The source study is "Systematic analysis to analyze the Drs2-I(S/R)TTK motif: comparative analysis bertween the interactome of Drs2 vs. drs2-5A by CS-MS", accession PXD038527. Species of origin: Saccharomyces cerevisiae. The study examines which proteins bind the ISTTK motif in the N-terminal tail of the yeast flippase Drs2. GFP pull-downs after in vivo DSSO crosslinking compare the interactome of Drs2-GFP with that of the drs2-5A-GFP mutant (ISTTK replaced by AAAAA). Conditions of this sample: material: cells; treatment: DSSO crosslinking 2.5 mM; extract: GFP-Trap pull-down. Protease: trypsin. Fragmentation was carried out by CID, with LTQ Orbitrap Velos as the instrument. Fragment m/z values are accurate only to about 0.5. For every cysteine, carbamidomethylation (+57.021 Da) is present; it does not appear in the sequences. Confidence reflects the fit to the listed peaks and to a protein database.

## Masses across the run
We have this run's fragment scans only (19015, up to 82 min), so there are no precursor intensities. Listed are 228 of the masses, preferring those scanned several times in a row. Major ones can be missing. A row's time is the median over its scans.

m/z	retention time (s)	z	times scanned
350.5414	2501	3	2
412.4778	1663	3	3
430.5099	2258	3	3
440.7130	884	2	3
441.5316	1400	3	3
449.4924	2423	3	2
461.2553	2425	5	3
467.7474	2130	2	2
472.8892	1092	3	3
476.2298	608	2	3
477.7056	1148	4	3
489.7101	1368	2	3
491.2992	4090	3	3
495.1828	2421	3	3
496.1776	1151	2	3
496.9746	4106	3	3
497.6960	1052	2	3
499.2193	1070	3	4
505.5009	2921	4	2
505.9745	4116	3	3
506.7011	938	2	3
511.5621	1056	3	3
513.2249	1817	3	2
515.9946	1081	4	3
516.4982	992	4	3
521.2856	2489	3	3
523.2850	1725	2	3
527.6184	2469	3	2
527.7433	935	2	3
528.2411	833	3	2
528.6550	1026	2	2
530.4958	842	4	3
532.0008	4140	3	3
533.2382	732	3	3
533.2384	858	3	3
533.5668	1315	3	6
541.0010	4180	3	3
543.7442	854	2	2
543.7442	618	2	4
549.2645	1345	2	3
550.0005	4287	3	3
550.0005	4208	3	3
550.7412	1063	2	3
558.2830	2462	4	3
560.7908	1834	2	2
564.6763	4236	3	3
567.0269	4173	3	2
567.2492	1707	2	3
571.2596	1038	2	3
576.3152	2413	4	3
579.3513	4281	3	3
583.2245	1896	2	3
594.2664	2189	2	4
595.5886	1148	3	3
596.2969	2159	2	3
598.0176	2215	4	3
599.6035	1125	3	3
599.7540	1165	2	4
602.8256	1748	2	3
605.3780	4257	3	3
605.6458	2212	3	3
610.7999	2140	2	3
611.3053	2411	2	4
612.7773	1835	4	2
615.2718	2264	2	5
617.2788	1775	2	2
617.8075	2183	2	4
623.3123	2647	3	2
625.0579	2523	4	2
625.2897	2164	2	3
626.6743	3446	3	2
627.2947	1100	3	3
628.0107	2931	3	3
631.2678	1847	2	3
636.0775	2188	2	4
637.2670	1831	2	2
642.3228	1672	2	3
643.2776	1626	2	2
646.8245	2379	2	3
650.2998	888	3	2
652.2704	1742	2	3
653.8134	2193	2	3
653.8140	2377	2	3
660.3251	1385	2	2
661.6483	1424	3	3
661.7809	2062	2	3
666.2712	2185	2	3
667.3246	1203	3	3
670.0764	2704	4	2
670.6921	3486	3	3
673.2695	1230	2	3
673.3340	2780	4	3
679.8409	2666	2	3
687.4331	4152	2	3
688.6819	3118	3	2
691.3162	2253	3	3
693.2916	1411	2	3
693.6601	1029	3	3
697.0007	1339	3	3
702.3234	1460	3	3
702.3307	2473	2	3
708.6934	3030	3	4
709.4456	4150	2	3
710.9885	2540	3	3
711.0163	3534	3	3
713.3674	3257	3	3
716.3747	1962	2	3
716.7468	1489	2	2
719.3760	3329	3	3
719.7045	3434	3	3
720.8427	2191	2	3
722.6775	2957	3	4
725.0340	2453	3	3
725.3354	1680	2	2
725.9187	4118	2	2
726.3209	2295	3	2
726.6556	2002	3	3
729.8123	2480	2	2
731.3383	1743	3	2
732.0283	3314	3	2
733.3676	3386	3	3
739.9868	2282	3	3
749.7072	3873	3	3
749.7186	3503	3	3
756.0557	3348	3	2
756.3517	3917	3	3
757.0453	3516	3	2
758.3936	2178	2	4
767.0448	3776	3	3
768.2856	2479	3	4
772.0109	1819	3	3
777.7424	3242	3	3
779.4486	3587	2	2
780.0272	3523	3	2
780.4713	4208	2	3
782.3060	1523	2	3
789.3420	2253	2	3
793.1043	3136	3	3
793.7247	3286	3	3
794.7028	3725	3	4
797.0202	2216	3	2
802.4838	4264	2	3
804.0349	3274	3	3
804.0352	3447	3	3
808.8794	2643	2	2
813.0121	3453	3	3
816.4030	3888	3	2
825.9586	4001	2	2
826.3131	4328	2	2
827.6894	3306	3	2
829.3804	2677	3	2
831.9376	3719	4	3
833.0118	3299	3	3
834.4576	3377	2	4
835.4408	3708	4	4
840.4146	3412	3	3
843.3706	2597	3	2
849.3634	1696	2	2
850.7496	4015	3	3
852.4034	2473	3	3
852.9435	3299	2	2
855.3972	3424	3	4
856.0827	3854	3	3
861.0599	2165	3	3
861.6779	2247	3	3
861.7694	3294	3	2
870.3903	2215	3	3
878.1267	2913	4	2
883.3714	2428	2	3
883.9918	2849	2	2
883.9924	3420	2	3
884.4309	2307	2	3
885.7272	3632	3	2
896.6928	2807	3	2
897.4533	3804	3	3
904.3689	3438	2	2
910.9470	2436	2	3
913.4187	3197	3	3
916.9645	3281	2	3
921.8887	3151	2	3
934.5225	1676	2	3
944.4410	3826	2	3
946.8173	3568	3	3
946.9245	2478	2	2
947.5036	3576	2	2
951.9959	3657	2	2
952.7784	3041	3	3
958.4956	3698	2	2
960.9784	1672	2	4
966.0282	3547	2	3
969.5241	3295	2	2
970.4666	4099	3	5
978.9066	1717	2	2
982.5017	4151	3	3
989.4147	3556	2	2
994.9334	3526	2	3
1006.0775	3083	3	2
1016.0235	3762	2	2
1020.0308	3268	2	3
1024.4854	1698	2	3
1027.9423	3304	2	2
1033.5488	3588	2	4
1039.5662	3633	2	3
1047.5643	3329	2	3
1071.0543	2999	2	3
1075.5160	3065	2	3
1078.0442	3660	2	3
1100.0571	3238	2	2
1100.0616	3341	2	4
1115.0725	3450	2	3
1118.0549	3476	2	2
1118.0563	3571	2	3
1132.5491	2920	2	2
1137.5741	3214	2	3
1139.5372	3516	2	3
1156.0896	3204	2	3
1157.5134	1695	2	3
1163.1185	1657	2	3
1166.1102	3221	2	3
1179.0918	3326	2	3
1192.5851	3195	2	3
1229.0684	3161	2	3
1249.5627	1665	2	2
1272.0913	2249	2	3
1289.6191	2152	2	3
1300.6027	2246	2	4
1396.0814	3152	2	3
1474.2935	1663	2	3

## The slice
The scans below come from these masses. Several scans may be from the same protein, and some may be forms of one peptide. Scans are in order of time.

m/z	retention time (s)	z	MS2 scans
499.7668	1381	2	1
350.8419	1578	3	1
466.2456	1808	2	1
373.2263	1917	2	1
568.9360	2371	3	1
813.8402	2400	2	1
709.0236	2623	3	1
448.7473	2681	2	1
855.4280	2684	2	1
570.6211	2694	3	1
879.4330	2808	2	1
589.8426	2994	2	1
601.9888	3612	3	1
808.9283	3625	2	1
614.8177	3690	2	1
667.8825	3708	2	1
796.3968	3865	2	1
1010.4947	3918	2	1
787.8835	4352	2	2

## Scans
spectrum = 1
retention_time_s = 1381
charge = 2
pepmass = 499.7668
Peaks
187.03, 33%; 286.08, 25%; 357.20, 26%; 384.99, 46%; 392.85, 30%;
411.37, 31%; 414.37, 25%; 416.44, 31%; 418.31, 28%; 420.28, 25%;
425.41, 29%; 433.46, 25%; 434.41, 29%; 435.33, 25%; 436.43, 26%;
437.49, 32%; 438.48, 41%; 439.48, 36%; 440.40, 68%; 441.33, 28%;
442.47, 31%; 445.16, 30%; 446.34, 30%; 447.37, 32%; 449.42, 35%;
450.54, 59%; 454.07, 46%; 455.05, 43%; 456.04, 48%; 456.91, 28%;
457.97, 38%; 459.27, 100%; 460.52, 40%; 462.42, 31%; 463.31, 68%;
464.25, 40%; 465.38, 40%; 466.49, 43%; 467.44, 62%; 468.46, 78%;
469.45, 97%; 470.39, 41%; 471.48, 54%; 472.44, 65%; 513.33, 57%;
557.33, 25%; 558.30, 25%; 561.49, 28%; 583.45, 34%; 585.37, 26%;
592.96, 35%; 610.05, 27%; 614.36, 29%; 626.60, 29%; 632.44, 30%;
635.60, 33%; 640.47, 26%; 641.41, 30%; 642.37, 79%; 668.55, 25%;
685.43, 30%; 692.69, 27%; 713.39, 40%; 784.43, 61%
Proposed peptide: DVAAGVQNPK
ID confidence: 99%
Could also be: nothing close
Identified fragments:
| m/z | ion |
|---|---|
| 585.37 | y5 |
| 642.37 | y6 |
| 713.39 | y7 |
| 784.43 | y8 |
| 392.85 | y8^2 |
| 442.47 | y9^2 |
| 286.08 | b3 |
| 357.20 | b4 |
| 414.37 | b5 |
| 513.33 | b6 |
| 641.41 | b7 |
| 187.03 | a2 |

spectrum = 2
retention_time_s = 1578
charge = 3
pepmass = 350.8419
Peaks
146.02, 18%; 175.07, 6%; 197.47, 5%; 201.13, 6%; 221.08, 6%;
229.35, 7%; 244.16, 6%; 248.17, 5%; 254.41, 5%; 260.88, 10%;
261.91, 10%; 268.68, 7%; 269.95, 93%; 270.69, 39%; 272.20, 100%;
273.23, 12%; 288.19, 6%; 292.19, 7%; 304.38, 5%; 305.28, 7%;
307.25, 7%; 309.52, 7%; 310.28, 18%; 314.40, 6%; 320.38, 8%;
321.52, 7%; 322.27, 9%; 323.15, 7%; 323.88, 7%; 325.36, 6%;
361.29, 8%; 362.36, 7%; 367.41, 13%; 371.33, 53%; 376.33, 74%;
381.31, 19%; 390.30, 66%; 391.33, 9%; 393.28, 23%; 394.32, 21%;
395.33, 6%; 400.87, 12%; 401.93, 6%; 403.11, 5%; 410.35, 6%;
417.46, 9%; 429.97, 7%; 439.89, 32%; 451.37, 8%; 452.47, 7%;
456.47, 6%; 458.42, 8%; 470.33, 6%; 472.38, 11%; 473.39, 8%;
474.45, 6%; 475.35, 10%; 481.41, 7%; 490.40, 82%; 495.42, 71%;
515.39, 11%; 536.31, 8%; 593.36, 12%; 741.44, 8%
Proposed peptide: ATHPEGWPR
ID confidence: 99%
Could also be: nothing close
Identified fragments:
| m/z | ion |
|---|---|
| 175.07 | y1 |
| 272.20 | y2 |
| 458.42 | y3 |
| 515.39 | y4 |
| 741.44 | y6 |
| 371.33 | y6^2 |
| 439.89 | y7^2 |
| 490.40 | y8^2 |
| 310.28 | b3 |
| 536.31 | b5 |
| 268.68 | b5^2 |
| 593.36 | b6 |
| 390.30 | b7^2 |
| 292.19 | b3-H2O |
| 381.31 | b7-H2O^2 |

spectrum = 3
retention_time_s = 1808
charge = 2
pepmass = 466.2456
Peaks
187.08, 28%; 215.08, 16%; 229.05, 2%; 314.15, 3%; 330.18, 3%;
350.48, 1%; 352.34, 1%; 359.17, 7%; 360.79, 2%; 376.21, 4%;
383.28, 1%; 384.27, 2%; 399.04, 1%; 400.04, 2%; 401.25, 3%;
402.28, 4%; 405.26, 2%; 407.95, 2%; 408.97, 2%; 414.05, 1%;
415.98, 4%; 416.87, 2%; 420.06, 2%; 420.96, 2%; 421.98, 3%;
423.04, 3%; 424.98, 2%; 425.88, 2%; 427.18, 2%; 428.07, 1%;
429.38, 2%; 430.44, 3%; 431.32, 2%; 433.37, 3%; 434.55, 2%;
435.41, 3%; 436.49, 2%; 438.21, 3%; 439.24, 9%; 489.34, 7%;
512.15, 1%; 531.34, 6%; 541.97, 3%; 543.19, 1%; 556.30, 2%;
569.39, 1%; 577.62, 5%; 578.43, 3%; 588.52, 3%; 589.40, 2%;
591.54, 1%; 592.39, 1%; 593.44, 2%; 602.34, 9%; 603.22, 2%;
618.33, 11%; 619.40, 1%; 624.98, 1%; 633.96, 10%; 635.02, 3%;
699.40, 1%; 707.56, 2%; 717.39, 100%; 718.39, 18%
Proposed peptide: TIDAENIR
ID confidence: 99%
Could also be: nothing close
Identified fragments:
| m/z | ion |
|---|---|
| 402.28 | y3 |
| 531.34 | y4 |
| 602.34 | y5 |
| 717.39 | y6 |
| 359.17 | y6^2 |
| 215.08 | b2 |
| 330.18 | b3 |
| 401.25 | b4 |
| 384.27 | y3-H2O |
| 187.08 | a2 |
| 603.22 | y5+i |
| 718.39 | y6+i |

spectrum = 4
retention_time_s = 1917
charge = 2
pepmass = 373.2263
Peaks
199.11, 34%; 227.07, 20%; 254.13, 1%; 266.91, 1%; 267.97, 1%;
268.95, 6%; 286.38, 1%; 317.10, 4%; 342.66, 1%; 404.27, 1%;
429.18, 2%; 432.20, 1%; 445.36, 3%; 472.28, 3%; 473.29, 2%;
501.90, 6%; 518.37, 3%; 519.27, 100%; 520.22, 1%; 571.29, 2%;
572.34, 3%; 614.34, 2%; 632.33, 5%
Proposed peptide: LISDLGK
ID confidence: 98%
Could also be: nothing close
Identified fragments:
| m/z | ion |
|---|---|
| 317.10 | y3 |
| 519.27 | y5 |
| 632.33 | y6 |
| 227.07 | b2 |
| 429.18 | b4 |
| 614.34 | y6-H2O |
| 199.11 | a2 |
| 520.22 | y5+i |

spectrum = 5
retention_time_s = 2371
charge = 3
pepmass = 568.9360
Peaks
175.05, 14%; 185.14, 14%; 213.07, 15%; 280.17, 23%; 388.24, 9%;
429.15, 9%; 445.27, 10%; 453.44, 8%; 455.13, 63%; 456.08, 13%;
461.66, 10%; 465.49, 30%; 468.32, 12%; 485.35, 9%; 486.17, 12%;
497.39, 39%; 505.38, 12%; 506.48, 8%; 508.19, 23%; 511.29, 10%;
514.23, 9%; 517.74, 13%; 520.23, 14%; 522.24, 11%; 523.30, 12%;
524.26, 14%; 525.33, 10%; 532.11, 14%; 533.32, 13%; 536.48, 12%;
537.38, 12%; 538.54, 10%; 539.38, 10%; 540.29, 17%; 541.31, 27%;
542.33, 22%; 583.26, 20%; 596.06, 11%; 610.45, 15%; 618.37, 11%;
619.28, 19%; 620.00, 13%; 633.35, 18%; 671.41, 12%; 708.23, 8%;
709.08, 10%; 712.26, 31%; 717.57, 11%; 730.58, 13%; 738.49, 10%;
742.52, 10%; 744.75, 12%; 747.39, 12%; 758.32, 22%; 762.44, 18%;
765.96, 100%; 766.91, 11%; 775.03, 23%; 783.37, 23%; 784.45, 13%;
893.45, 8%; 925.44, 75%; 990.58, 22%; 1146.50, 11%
Proposed peptide: [Gln->pyro-Glu]-QAERDEAFSELRDR
ID confidence: 99%
Could also be: nothing close
Identified fragments:
| m/z | ion |
|---|---|
| 175.05 | y1 |
| 280.17 | y4^2 |
| 388.24 | y6^2 |
| 461.66 | y7^2 |
| 497.39 | y8^2 |
| 619.28 | y10^2 |
| 468.32 | b4 |
| 583.26 | b5 |
| 712.26 | b6 |
| 783.37 | b7 |
| 1146.50 | b10 |
| 708.23 | b12^2 |
| 765.96 | b13^2 |
| 429.15 | y3-NH3 |
| 541.31 | y4-H2O |
| 758.32 | y6-NH3 |
| 465.49 | y11^3 or b8^2 |
| 784.45 | b7+i |

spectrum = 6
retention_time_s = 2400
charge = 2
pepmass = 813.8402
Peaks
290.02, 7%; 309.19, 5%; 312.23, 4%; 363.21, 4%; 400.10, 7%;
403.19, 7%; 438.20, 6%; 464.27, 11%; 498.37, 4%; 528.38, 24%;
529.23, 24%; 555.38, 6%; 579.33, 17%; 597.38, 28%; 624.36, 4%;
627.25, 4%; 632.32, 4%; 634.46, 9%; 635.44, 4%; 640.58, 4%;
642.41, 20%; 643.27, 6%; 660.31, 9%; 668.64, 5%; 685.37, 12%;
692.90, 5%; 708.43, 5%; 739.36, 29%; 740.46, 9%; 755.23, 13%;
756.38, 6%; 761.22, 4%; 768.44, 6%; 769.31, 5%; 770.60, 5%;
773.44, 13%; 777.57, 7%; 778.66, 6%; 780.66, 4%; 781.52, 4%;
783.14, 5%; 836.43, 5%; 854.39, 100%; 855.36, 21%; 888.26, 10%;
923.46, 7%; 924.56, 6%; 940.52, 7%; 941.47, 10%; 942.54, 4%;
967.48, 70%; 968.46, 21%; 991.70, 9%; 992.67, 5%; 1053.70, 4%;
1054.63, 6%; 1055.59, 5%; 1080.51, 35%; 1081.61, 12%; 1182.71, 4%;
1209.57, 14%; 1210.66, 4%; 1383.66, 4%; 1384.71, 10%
Proposed peptide: EGACELLDCDTSTR
ID confidence: 99%
Could also be: nothing close
Identified fragments:
| m/z | ion |
|---|---|
| 363.21 | y3 |
| 464.27 | y4 |
| 579.33 | y5 |
| 739.36 | y6 |
| 854.39 | y7 |
| 967.48 | y8 |
| 1080.51 | y9 |
| 1209.57 | y10 |
| 685.37 | y11^2 |
| 660.31 | b6 |
| 773.44 | b7 |
| 836.43 | y7-H2O |
| 400.10 | b4-H2O |
| 642.41 | b6-H2O |
| 632.32 | a6 |
| 740.46 | y6+i |
| 855.36 | y7+i |
| 968.46 | y8+i |
| 1081.61 | y9+i |
| 1210.66 | y10+i |

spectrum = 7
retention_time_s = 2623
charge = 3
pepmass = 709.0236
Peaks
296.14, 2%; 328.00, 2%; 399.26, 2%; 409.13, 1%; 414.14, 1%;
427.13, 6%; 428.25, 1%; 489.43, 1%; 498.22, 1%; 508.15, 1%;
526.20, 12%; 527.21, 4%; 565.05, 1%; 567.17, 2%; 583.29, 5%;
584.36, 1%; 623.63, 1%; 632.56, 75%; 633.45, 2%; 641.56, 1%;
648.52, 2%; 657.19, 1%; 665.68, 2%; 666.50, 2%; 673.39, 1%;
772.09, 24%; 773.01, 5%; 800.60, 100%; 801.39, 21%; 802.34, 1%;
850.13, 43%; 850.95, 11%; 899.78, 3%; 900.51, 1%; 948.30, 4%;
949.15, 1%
Proposed peptide: DDPVVGPDQPYSIVEKNPR
ID confidence: 90%
Could also be: nothing close
Identified fragments:
| m/z | ion |
|---|---|
| 665.68 | y11^2 |
| 772.09 | y13^2 |
| 800.60 | y14^2 |
| 850.13 | y15^2 |
| 899.78 | y16^2 |
| 948.30 | y17^2 |
| 632.56 | y17^3 |
| 328.00 | b3 |
| 427.13 | b4 |
| 526.20 | b5 |
| 583.29 | b6 |
| 428.25 | b4+i |
| 527.21 | b5+i |
| 584.36 | b6+i |

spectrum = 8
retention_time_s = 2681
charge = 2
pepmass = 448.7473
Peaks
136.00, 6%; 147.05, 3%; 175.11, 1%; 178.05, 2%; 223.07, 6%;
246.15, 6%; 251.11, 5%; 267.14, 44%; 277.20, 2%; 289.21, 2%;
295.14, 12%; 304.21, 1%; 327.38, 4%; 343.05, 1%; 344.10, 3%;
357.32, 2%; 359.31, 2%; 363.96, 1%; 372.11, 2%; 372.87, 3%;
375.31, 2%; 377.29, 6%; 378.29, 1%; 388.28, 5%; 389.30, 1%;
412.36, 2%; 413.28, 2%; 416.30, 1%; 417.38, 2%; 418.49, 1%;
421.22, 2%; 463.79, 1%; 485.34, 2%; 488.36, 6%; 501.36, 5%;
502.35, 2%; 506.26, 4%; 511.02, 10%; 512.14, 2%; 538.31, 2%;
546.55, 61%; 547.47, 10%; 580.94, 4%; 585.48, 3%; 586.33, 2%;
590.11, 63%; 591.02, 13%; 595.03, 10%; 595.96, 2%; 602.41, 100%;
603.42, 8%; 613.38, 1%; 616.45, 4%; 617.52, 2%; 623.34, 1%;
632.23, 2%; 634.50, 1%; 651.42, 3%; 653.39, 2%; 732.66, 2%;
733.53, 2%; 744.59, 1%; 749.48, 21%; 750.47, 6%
Proposed peptide: FFNEIVK
ID confidence: 99%
Could also be: nothing close
Identified fragments:
| m/z | ion |
|---|---|
| 147.05 | y1 |
| 246.15 | y2 |
| 359.31 | y3 |
| 488.36 | y4 |
| 602.41 | y5 |
| 749.48 | y6 |
| 295.14 | b2 |
| 538.31 | b4 |
| 651.42 | b5 |
| 750.47 | b6 |
| 267.14 | a2 |
| 603.42 | y5+i |

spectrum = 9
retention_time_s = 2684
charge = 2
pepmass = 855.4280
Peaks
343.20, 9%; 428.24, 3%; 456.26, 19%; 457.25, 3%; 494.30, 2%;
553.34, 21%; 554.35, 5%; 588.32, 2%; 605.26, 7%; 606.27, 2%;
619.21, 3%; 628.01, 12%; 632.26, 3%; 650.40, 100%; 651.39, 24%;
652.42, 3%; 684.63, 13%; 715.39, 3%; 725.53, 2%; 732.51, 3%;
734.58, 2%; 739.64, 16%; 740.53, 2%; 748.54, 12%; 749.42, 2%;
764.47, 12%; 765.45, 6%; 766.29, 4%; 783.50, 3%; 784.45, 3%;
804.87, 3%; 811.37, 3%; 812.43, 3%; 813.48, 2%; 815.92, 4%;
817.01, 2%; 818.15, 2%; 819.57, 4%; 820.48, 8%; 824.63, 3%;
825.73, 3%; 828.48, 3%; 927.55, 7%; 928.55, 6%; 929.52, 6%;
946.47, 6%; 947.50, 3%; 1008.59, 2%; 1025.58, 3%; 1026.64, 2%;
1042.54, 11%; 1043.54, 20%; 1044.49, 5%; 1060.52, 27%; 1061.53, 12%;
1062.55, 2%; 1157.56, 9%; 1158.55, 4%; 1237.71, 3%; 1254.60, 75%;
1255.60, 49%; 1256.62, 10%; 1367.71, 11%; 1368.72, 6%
Proposed peptide: TLQLPDDYNPPPPSR
ID confidence: 99%
Could also be: nothing close
Identified fragments:
| m/z | ion |
|---|---|
| 650.40 | y6 |
| 764.47 | y7 |
| 927.55 | y8 |
| 1042.54 | y9 |
| 1254.60 | y11 |
| 628.01 | y11^2 |
| 1367.71 | y12 |
| 684.63 | y12^2 |
| 748.54 | y13^2 |
| 343.20 | b3 |
| 783.50 | b7 |
| 946.47 | b8 |
| 1060.52 | b9 |
| 1025.58 | y9-NH3 |
| 739.64 | y13-H2O^2 |
| 1043.54 | b9-NH3 |
| 428.24 | a4 |
| 456.26 | y4 or b4 |
| 553.34 | y5 or b5 |
| 1157.56 | y10 or b10 |
| 947.50 | b8+i |
| 1026.64 | y9-NH3+i |
| 1044.49 | b9-NH3+i |
| 1061.53 | b9+i |
| 1255.60 | y11+i |
| 1368.72 | y12+i |

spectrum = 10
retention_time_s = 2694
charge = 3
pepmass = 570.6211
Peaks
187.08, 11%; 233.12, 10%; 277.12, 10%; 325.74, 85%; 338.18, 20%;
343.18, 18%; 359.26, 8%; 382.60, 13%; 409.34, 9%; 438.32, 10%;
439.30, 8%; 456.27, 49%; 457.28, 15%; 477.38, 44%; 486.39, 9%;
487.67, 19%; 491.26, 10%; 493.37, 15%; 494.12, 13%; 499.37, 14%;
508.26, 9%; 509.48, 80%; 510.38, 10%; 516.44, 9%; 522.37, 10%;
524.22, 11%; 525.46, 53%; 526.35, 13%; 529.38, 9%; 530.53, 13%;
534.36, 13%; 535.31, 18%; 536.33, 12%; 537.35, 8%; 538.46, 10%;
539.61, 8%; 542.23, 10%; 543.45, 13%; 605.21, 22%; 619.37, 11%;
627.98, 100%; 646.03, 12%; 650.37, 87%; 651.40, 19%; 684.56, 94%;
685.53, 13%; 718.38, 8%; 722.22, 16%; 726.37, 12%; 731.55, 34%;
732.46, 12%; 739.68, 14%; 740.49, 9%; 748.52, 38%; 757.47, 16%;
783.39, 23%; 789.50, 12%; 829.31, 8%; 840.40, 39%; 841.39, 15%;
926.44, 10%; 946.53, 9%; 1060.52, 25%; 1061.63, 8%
The same neutral mass as scan 9, at another charge and at about the same time. The peaks in common include scan 9's b3, b7, b8, b9, y6, y12^2 and y13^2.
Proposed peptide: TLQLPDDYNPPPPSR
ID confidence: 99%
Could also be: nothing close
Identified fragments:
| m/z | ion |
|---|---|
| 359.26 | y3 |
| 650.37 | y6 |
| 325.74 | y6^2 |
| 684.56 | y12^2 |
| 748.52 | y13^2 |
| 343.18 | b3 |
| 783.39 | b7 |
| 946.53 | b8 |
| 1060.52 | b9 |
| 187.08 | a2 |
| 277.12 | y5^2 or b5^2 |
| 438.32 | b4-H2O or y4-H2O |
| 456.27 | y4 or b4 |
| 535.31 | b5-H2O or y5-H2O |
| 627.98 | y11^2 or b11^2 |
| 651.40 | y6+i |
| 1061.63 | b9+i |

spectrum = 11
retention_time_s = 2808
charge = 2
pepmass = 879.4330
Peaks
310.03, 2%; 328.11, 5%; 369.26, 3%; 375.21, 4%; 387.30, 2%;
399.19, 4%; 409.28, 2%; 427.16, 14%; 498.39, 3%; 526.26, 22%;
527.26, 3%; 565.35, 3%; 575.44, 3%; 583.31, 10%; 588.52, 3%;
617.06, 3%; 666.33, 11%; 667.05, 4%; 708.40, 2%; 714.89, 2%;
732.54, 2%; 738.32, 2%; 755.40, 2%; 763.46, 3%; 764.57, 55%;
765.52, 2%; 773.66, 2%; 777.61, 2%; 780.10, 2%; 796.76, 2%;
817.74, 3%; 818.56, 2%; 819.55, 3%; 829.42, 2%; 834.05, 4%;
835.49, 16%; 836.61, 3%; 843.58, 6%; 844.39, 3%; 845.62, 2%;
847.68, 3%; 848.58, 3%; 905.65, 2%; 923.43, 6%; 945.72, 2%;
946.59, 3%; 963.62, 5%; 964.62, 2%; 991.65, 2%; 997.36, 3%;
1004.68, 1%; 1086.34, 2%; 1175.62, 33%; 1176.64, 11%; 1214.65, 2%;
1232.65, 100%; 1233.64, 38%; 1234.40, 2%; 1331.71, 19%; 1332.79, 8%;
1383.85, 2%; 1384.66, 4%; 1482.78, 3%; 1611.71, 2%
Against scan 7, the neutral mass is about 367.20 Da lighter. The peaks in common include that scan's b3, b4, b5 and b6. Shifted by that mass, divided by the ion's charge: that scan's y13^2 to 588.52 (y10^2 here), y14^2 to 617.06 (y11^2 here), y15^2 to 666.33 (y12^2 here), y17^2 to 764.57 (y14^2 here).
Proposed peptide: DDPVVGPDQPYSIVEK
ID confidence: 99%
Could also be: nothing close
Identified fragments:
| m/z | ion |
|---|---|
| 375.21 | y3 |
| 575.44 | y5 |
| 738.32 | y6 |
| 835.49 | y7 |
| 963.62 | y8 |
| 1175.62 | y10 |
| 588.52 | y10^2 |
| 1232.65 | y11 |
| 617.06 | y11^2 |
| 1331.71 | y12 |
| 666.33 | y12^2 |
| 764.57 | y14^2 |
| 328.11 | b3 |
| 427.16 | b4 |
| 526.26 | b5 |
| 583.31 | b6 |
| 923.43 | b9 |
| 1383.85 | b13 |
| 1482.78 | b14 |
| 1611.71 | b15 |
| 946.59 | y8-NH3 |
| 1214.65 | y11-H2O |
| 565.35 | b6-H2O |
| 399.19 | a4 |
| 498.39 | a5 |
| 527.26 | b5+i |
| 836.61 | y7+i |
| 964.62 | y8+i |
| 1176.64 | y10+i |
| 1233.64 | y11+i |
| 1332.79 | y12+i |

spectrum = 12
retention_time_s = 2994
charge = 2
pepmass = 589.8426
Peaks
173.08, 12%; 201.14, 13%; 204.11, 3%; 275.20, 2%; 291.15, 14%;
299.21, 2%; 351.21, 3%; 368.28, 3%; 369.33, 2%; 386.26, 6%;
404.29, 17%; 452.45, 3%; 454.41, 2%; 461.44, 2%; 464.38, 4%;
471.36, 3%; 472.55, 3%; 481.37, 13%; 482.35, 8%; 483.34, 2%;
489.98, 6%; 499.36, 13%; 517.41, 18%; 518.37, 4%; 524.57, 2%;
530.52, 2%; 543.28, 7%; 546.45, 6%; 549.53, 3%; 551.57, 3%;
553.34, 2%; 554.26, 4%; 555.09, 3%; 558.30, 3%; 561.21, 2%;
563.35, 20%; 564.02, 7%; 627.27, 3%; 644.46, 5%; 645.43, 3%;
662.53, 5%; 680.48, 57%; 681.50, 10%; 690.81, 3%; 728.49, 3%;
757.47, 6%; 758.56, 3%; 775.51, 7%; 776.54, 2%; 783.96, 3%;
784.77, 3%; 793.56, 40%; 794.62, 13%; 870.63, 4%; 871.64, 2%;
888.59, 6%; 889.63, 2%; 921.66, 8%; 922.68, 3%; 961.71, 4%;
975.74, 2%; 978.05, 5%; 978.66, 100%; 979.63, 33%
Proposed peptide: SIGQLYIISGK
ID confidence: 99%
Could also be: nothing close
Identified fragments:
| m/z | ion |
|---|---|
| 204.11 | y2 |
| 291.15 | y3 |
| 404.29 | y4 |
| 517.41 | y5 |
| 680.48 | y6 |
| 793.56 | y7 |
| 921.66 | y8 |
| 978.66 | y9 |
| 546.45 | y10^2 |
| 201.14 | b2 |
| 499.36 | b5 |
| 888.59 | b8 |
| 975.74 | b9 |
| 368.28 | b4-H2O |
| 481.37 | b5-H2O |
| 644.46 | b6-H2O |
| 757.47 | b7-H2O |
| 870.63 | b8-H2O |
| 173.08 | a2 |
| 471.36 | a5 |
| 518.37 | y5+i |
| 681.50 | y6+i |
| 794.62 | y7+i |
| 889.63 | b8+i |
| 922.68 | y8+i |
| 979.63 | y9+i |

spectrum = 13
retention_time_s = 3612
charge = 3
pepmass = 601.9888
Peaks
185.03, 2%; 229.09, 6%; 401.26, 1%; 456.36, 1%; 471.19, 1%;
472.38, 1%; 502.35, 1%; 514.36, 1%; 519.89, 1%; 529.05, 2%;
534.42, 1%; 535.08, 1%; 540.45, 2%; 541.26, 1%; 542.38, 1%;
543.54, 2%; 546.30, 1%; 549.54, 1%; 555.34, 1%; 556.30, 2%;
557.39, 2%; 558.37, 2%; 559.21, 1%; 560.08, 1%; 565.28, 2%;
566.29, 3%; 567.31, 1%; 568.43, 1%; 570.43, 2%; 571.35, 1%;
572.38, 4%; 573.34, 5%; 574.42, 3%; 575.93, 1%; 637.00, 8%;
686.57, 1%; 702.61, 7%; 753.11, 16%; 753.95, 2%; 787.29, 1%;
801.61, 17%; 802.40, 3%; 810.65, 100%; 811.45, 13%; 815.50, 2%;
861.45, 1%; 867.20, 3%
Proposed peptide: ALDTMSELKELAQNIK
ID confidence: 99%
Could also be: nothing close
Identified fragments:
| m/z | ion |
|---|---|
| 573.34 | y5 |
| 529.05 | y9^2 |
| 637.00 | y11^2 |
| 702.61 | y12^2 |
| 753.11 | y13^2 |
| 810.65 | y14^2 |
| 867.20 | y15^2 |
| 801.61 | y14-H2O^2 |

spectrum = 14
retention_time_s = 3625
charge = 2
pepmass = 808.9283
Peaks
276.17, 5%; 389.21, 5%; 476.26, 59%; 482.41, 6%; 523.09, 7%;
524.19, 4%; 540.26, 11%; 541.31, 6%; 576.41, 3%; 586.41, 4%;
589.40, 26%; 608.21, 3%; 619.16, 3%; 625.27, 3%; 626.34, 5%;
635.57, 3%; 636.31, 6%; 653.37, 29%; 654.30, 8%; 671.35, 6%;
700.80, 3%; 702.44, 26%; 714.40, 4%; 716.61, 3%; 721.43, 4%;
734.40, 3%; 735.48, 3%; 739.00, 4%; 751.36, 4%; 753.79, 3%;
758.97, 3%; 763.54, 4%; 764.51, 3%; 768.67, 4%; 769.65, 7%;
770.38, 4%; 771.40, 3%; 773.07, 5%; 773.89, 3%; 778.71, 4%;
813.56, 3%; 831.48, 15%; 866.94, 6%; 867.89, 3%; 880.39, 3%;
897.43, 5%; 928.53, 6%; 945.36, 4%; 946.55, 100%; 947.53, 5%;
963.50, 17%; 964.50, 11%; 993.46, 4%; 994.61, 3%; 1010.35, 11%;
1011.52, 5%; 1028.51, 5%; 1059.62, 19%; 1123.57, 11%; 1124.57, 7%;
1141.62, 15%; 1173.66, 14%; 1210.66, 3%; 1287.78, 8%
Proposed peptide: ESLNNIDELISITR
ID confidence: 99%
Could also be: nothing close
Identified fragments:
| m/z | ion |
|---|---|
| 276.17 | y2 |
| 389.21 | y3 |
| 476.26 | y4 |
| 589.40 | y5 |
| 702.44 | y6 |
| 831.48 | y7 |
| 946.55 | y8 |
| 1059.62 | y9 |
| 1173.66 | y10 |
| 1287.78 | y11 |
| 671.35 | b6 |
| 1028.51 | b9 |
| 1141.62 | b10 |
| 813.56 | y7-H2O |
| 928.53 | y8-H2O |
| 540.26 | b5-H2O |
| 653.37 | b6-H2O |
| 897.43 | b8-H2O |
| 1123.57 | b10-H2O |
| 1210.66 | b11-H2O |
| 947.53 | y8+i |

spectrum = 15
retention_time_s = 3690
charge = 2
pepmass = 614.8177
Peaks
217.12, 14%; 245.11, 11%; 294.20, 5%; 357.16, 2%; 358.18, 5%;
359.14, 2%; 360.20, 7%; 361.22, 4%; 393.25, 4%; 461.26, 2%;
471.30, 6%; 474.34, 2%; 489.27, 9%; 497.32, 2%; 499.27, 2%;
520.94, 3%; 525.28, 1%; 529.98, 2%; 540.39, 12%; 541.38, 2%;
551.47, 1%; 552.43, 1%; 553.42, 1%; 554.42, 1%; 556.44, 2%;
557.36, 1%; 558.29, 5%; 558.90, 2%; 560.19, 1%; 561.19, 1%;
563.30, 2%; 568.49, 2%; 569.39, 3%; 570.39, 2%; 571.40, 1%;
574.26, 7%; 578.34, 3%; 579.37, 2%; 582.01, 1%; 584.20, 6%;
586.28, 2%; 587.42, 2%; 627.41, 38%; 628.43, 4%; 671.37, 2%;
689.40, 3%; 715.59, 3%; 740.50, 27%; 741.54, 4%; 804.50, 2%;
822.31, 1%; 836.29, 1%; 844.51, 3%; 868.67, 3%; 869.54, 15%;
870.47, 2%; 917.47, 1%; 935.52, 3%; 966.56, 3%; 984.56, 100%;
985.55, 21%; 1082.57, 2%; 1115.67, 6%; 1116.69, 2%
Proposed peptide: LMDEISFVFK
ID confidence: 99%
Could also be: nothing close
Identified fragments:
| m/z | ion |
|---|---|
| 294.20 | y2 |
| 393.25 | y3 |
| 540.39 | y4 |
| 627.41 | y5 |
| 740.50 | y6 |
| 869.54 | y7 |
| 984.56 | y8 |
| 1115.67 | y9 |
| 558.29 | y9^2 |
| 245.11 | b2 |
| 360.20 | b3 |
| 489.27 | b4 |
| 689.40 | b6 |
| 935.52 | b8 |
| 966.56 | y8-H2O |
| 471.30 | b4-H2O |
| 217.12 | a2 |
| 461.26 | a4 |
| 574.26 | a5 |
| 541.38 | y4+i |
| 628.43 | y5+i |
| 741.54 | y6+i |
| 870.47 | y7+i |
| 985.55 | y8+i |
| 1116.69 | y9+i |

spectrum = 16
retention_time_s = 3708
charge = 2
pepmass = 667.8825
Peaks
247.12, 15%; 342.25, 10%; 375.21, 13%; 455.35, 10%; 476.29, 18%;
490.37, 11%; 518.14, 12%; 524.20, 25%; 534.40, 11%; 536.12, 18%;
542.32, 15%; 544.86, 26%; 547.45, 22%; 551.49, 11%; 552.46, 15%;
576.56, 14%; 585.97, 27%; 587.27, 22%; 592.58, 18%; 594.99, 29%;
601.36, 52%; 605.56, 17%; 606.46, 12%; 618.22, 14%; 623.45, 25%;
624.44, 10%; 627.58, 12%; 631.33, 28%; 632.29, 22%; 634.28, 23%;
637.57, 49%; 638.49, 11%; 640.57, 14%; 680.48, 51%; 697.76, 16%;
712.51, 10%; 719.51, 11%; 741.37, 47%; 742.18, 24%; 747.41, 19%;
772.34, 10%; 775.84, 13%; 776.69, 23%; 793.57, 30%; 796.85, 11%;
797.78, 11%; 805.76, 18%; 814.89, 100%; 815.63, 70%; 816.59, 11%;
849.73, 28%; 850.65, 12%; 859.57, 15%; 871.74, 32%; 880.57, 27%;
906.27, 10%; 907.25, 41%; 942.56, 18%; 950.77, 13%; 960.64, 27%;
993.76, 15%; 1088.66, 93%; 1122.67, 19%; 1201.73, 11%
Proposed peptide: VLELSLGFTKLD
ID confidence: 99%
Could also be: nothing close
Identified fragments:
| m/z | ion |
|---|---|
| 247.12 | y2 |
| 375.21 | y3 |
| 476.29 | y4 |
| 623.45 | y5 |
| 680.48 | y6 |
| 793.57 | y7 |
| 880.57 | y8 |
| 993.76 | y9 |
| 1122.67 | y10 |
| 342.25 | b3 |
| 455.35 | b4 |
| 542.32 | b5 |
| 712.51 | b7 |
| 859.57 | b8 |
| 960.64 | b9 |
| 1088.66 | b10 |
| 1201.73 | b11 |
| 601.36 | b11^2 |
| 637.57 | b6-H2O |
| 942.56 | b9-H2O |
| 624.44 | y5+i |
| 638.49 | b6-H2O+i |

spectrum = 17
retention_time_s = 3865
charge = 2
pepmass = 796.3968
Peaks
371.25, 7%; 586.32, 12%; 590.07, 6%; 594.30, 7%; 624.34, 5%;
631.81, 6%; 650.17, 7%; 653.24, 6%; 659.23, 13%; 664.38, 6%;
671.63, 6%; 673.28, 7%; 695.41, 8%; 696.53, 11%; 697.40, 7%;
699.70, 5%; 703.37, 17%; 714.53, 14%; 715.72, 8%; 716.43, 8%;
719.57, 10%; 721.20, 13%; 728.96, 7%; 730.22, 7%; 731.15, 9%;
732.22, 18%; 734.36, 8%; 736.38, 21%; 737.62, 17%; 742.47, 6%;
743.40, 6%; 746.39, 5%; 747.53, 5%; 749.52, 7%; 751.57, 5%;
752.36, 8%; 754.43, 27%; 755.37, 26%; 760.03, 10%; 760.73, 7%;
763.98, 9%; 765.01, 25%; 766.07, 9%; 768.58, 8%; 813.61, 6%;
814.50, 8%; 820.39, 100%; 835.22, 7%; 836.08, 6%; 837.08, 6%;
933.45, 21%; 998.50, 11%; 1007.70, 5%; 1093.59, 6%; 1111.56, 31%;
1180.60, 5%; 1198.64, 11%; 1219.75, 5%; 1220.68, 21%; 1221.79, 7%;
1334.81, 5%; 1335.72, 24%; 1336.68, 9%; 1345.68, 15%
Proposed peptide: QVSTDQLPELSFEV
ID confidence: 90%
Could also be: nothing close
Identified fragments:
| m/z | ion |
|---|---|
| 594.30 | y5 |
| 820.39 | y7 |
| 933.45 | y8 |
| 659.23 | b6 |
| 998.50 | b9 |
| 1111.56 | b10 |
| 1198.64 | b11 |
| 1345.68 | b12 |
| 754.43 | b7-H2O |
| 1093.59 | b10-H2O |
| 1180.60 | b11-H2O |

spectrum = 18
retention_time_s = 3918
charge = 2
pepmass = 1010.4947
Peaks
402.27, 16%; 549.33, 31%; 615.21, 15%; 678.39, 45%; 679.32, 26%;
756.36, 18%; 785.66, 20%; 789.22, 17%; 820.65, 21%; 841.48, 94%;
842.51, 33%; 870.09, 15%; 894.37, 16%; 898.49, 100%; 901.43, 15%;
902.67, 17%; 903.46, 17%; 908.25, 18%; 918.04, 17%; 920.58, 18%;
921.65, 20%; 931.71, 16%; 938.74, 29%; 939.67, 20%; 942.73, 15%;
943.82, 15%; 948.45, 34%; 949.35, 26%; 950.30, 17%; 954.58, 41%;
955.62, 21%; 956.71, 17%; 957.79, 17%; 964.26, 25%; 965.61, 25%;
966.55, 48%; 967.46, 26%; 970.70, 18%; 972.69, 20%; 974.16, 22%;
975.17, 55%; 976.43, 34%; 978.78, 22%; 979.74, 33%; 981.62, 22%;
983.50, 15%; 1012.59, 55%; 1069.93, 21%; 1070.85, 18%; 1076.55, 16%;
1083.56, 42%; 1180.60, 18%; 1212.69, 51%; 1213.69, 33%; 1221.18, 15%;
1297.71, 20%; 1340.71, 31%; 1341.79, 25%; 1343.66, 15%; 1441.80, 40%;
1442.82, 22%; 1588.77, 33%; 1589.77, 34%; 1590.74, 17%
Proposed peptide: FNGIFTQEEIYEFVQR
ID confidence: 99%
Could also be: nothing close
Identified fragments:
| m/z | ion |
|---|---|
| 402.27 | y3 |
| 549.33 | y4 |
| 678.39 | y5 |
| 841.48 | y6 |
| 954.58 | y7 |
| 1083.56 | y8 |
| 1212.69 | y9 |
| 1340.71 | y10 |
| 1441.80 | y11 |
| 1588.77 | y12 |
| 842.51 | y6+i |
| 955.62 | y7+i |
| 1213.69 | y9+i |
| 1341.79 | y10+i |
| 1442.82 | y11+i |
| 1589.77 | y12+i |

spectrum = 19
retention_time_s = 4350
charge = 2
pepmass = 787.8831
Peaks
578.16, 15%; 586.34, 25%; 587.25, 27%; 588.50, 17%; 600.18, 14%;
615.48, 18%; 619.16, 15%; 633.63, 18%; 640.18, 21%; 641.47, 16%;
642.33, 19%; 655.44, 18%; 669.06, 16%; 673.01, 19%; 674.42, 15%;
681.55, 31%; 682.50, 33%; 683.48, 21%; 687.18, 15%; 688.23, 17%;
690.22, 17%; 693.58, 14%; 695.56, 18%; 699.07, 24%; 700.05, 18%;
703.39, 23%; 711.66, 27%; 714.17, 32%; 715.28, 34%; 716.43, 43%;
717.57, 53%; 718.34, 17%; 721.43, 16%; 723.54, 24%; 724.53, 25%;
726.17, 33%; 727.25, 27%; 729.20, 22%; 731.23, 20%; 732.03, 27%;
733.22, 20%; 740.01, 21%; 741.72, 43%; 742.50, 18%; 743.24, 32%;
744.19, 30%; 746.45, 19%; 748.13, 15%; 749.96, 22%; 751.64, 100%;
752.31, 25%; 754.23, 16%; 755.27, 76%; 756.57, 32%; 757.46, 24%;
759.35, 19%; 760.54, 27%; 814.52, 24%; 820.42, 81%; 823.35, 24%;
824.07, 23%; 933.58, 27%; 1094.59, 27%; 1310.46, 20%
Against scan 17, the neutral mass is about 17.03 Da lighter. The peaks in common include scan 17's y7 and y8. Moved by the same mass: that scan's b6 to 642.33, b10 to 1094.59.
Proposed peptide: [Gln->pyro-Glu]-QVSTDQLPELSFEV
ID confidence: 90%
Could also be: nothing close
Identified fragments:
| m/z | ion |
|---|---|
| 723.54 | y6 |
| 820.42 | y7 |
| 933.58 | y8 |
| 642.33 | b6 |
| 755.27 | b7 |
| 1094.59 | b10 |

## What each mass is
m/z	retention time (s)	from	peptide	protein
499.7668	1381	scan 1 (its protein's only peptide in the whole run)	DVAAGVQNPK	THP2 (rests on one peptide)
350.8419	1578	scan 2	ATHPEGWPR	EHT1
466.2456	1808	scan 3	TIDAENIR	VPS54
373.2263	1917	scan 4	LISDLGK	RCY1 (or a close relative)
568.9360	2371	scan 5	[Gln->pyro-Glu]-QAERDEAFSELRDR	VPS54
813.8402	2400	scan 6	EGACELLDCDTSTR	VPS53
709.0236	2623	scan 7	DDPVVGPDQPYSIVEKNPR	EHT1
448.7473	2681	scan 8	FFNEIVK	RCY1
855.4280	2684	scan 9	TLQLPDDYNPPPPSR	RCY1
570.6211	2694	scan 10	TLQLPDDYNPPPPSR	RCY1
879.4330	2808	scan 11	DDPVVGPDQPYSIVEK	EHT1
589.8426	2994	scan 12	SIGQLYIISGK	RCY1
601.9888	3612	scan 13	ALDTMSELKELAQNIK	VPS54
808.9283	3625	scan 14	ESLNNIDELISITR	VPS53
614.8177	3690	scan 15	LMDEISFVFK	RCY1
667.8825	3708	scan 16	VLELSLGFTKLD	MON2
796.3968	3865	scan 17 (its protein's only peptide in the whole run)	QVSTDQLPELSFEV	TVP38 (rests on one peptide)
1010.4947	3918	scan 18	FNGIFTQEEIYEFVQR	RCY1
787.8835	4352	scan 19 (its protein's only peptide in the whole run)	[Gln->pyro-Glu]-QVSTDQLPELSFEV	TVP38 (rests on one peptide)

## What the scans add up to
- Scans 2, 7 and 11: 3 peptides of Medium-chain fatty acid ethyl ester synthase/esterase 2 (EHT1, P38295). These scans cover residues 136-144 and 394-412 of its 451 residues.
- Scans 3, 5 and 13: 3 peptides of Vacuolar protein sorting-associated protein 54 (VPS54, Q12071). These scans cover residues 246-259 and 296-319 of its 889 residues.
- Scans 4, 8, 9, 10, 12, 15 and 18: 6 peptides of Recyclin-1 (RCY1, P39531). These scans cover residues 653-677, 724-730, 774-784 and 792-814 of its 840 residues. 1 of the peptides could also come from a close relative.
- Scans 6 and 14: 2 peptides of Vacuolar protein sorting-associated protein 53 (VPS53, P47061). These scans cover residues 22-35 and 204-217 of its 822 residues.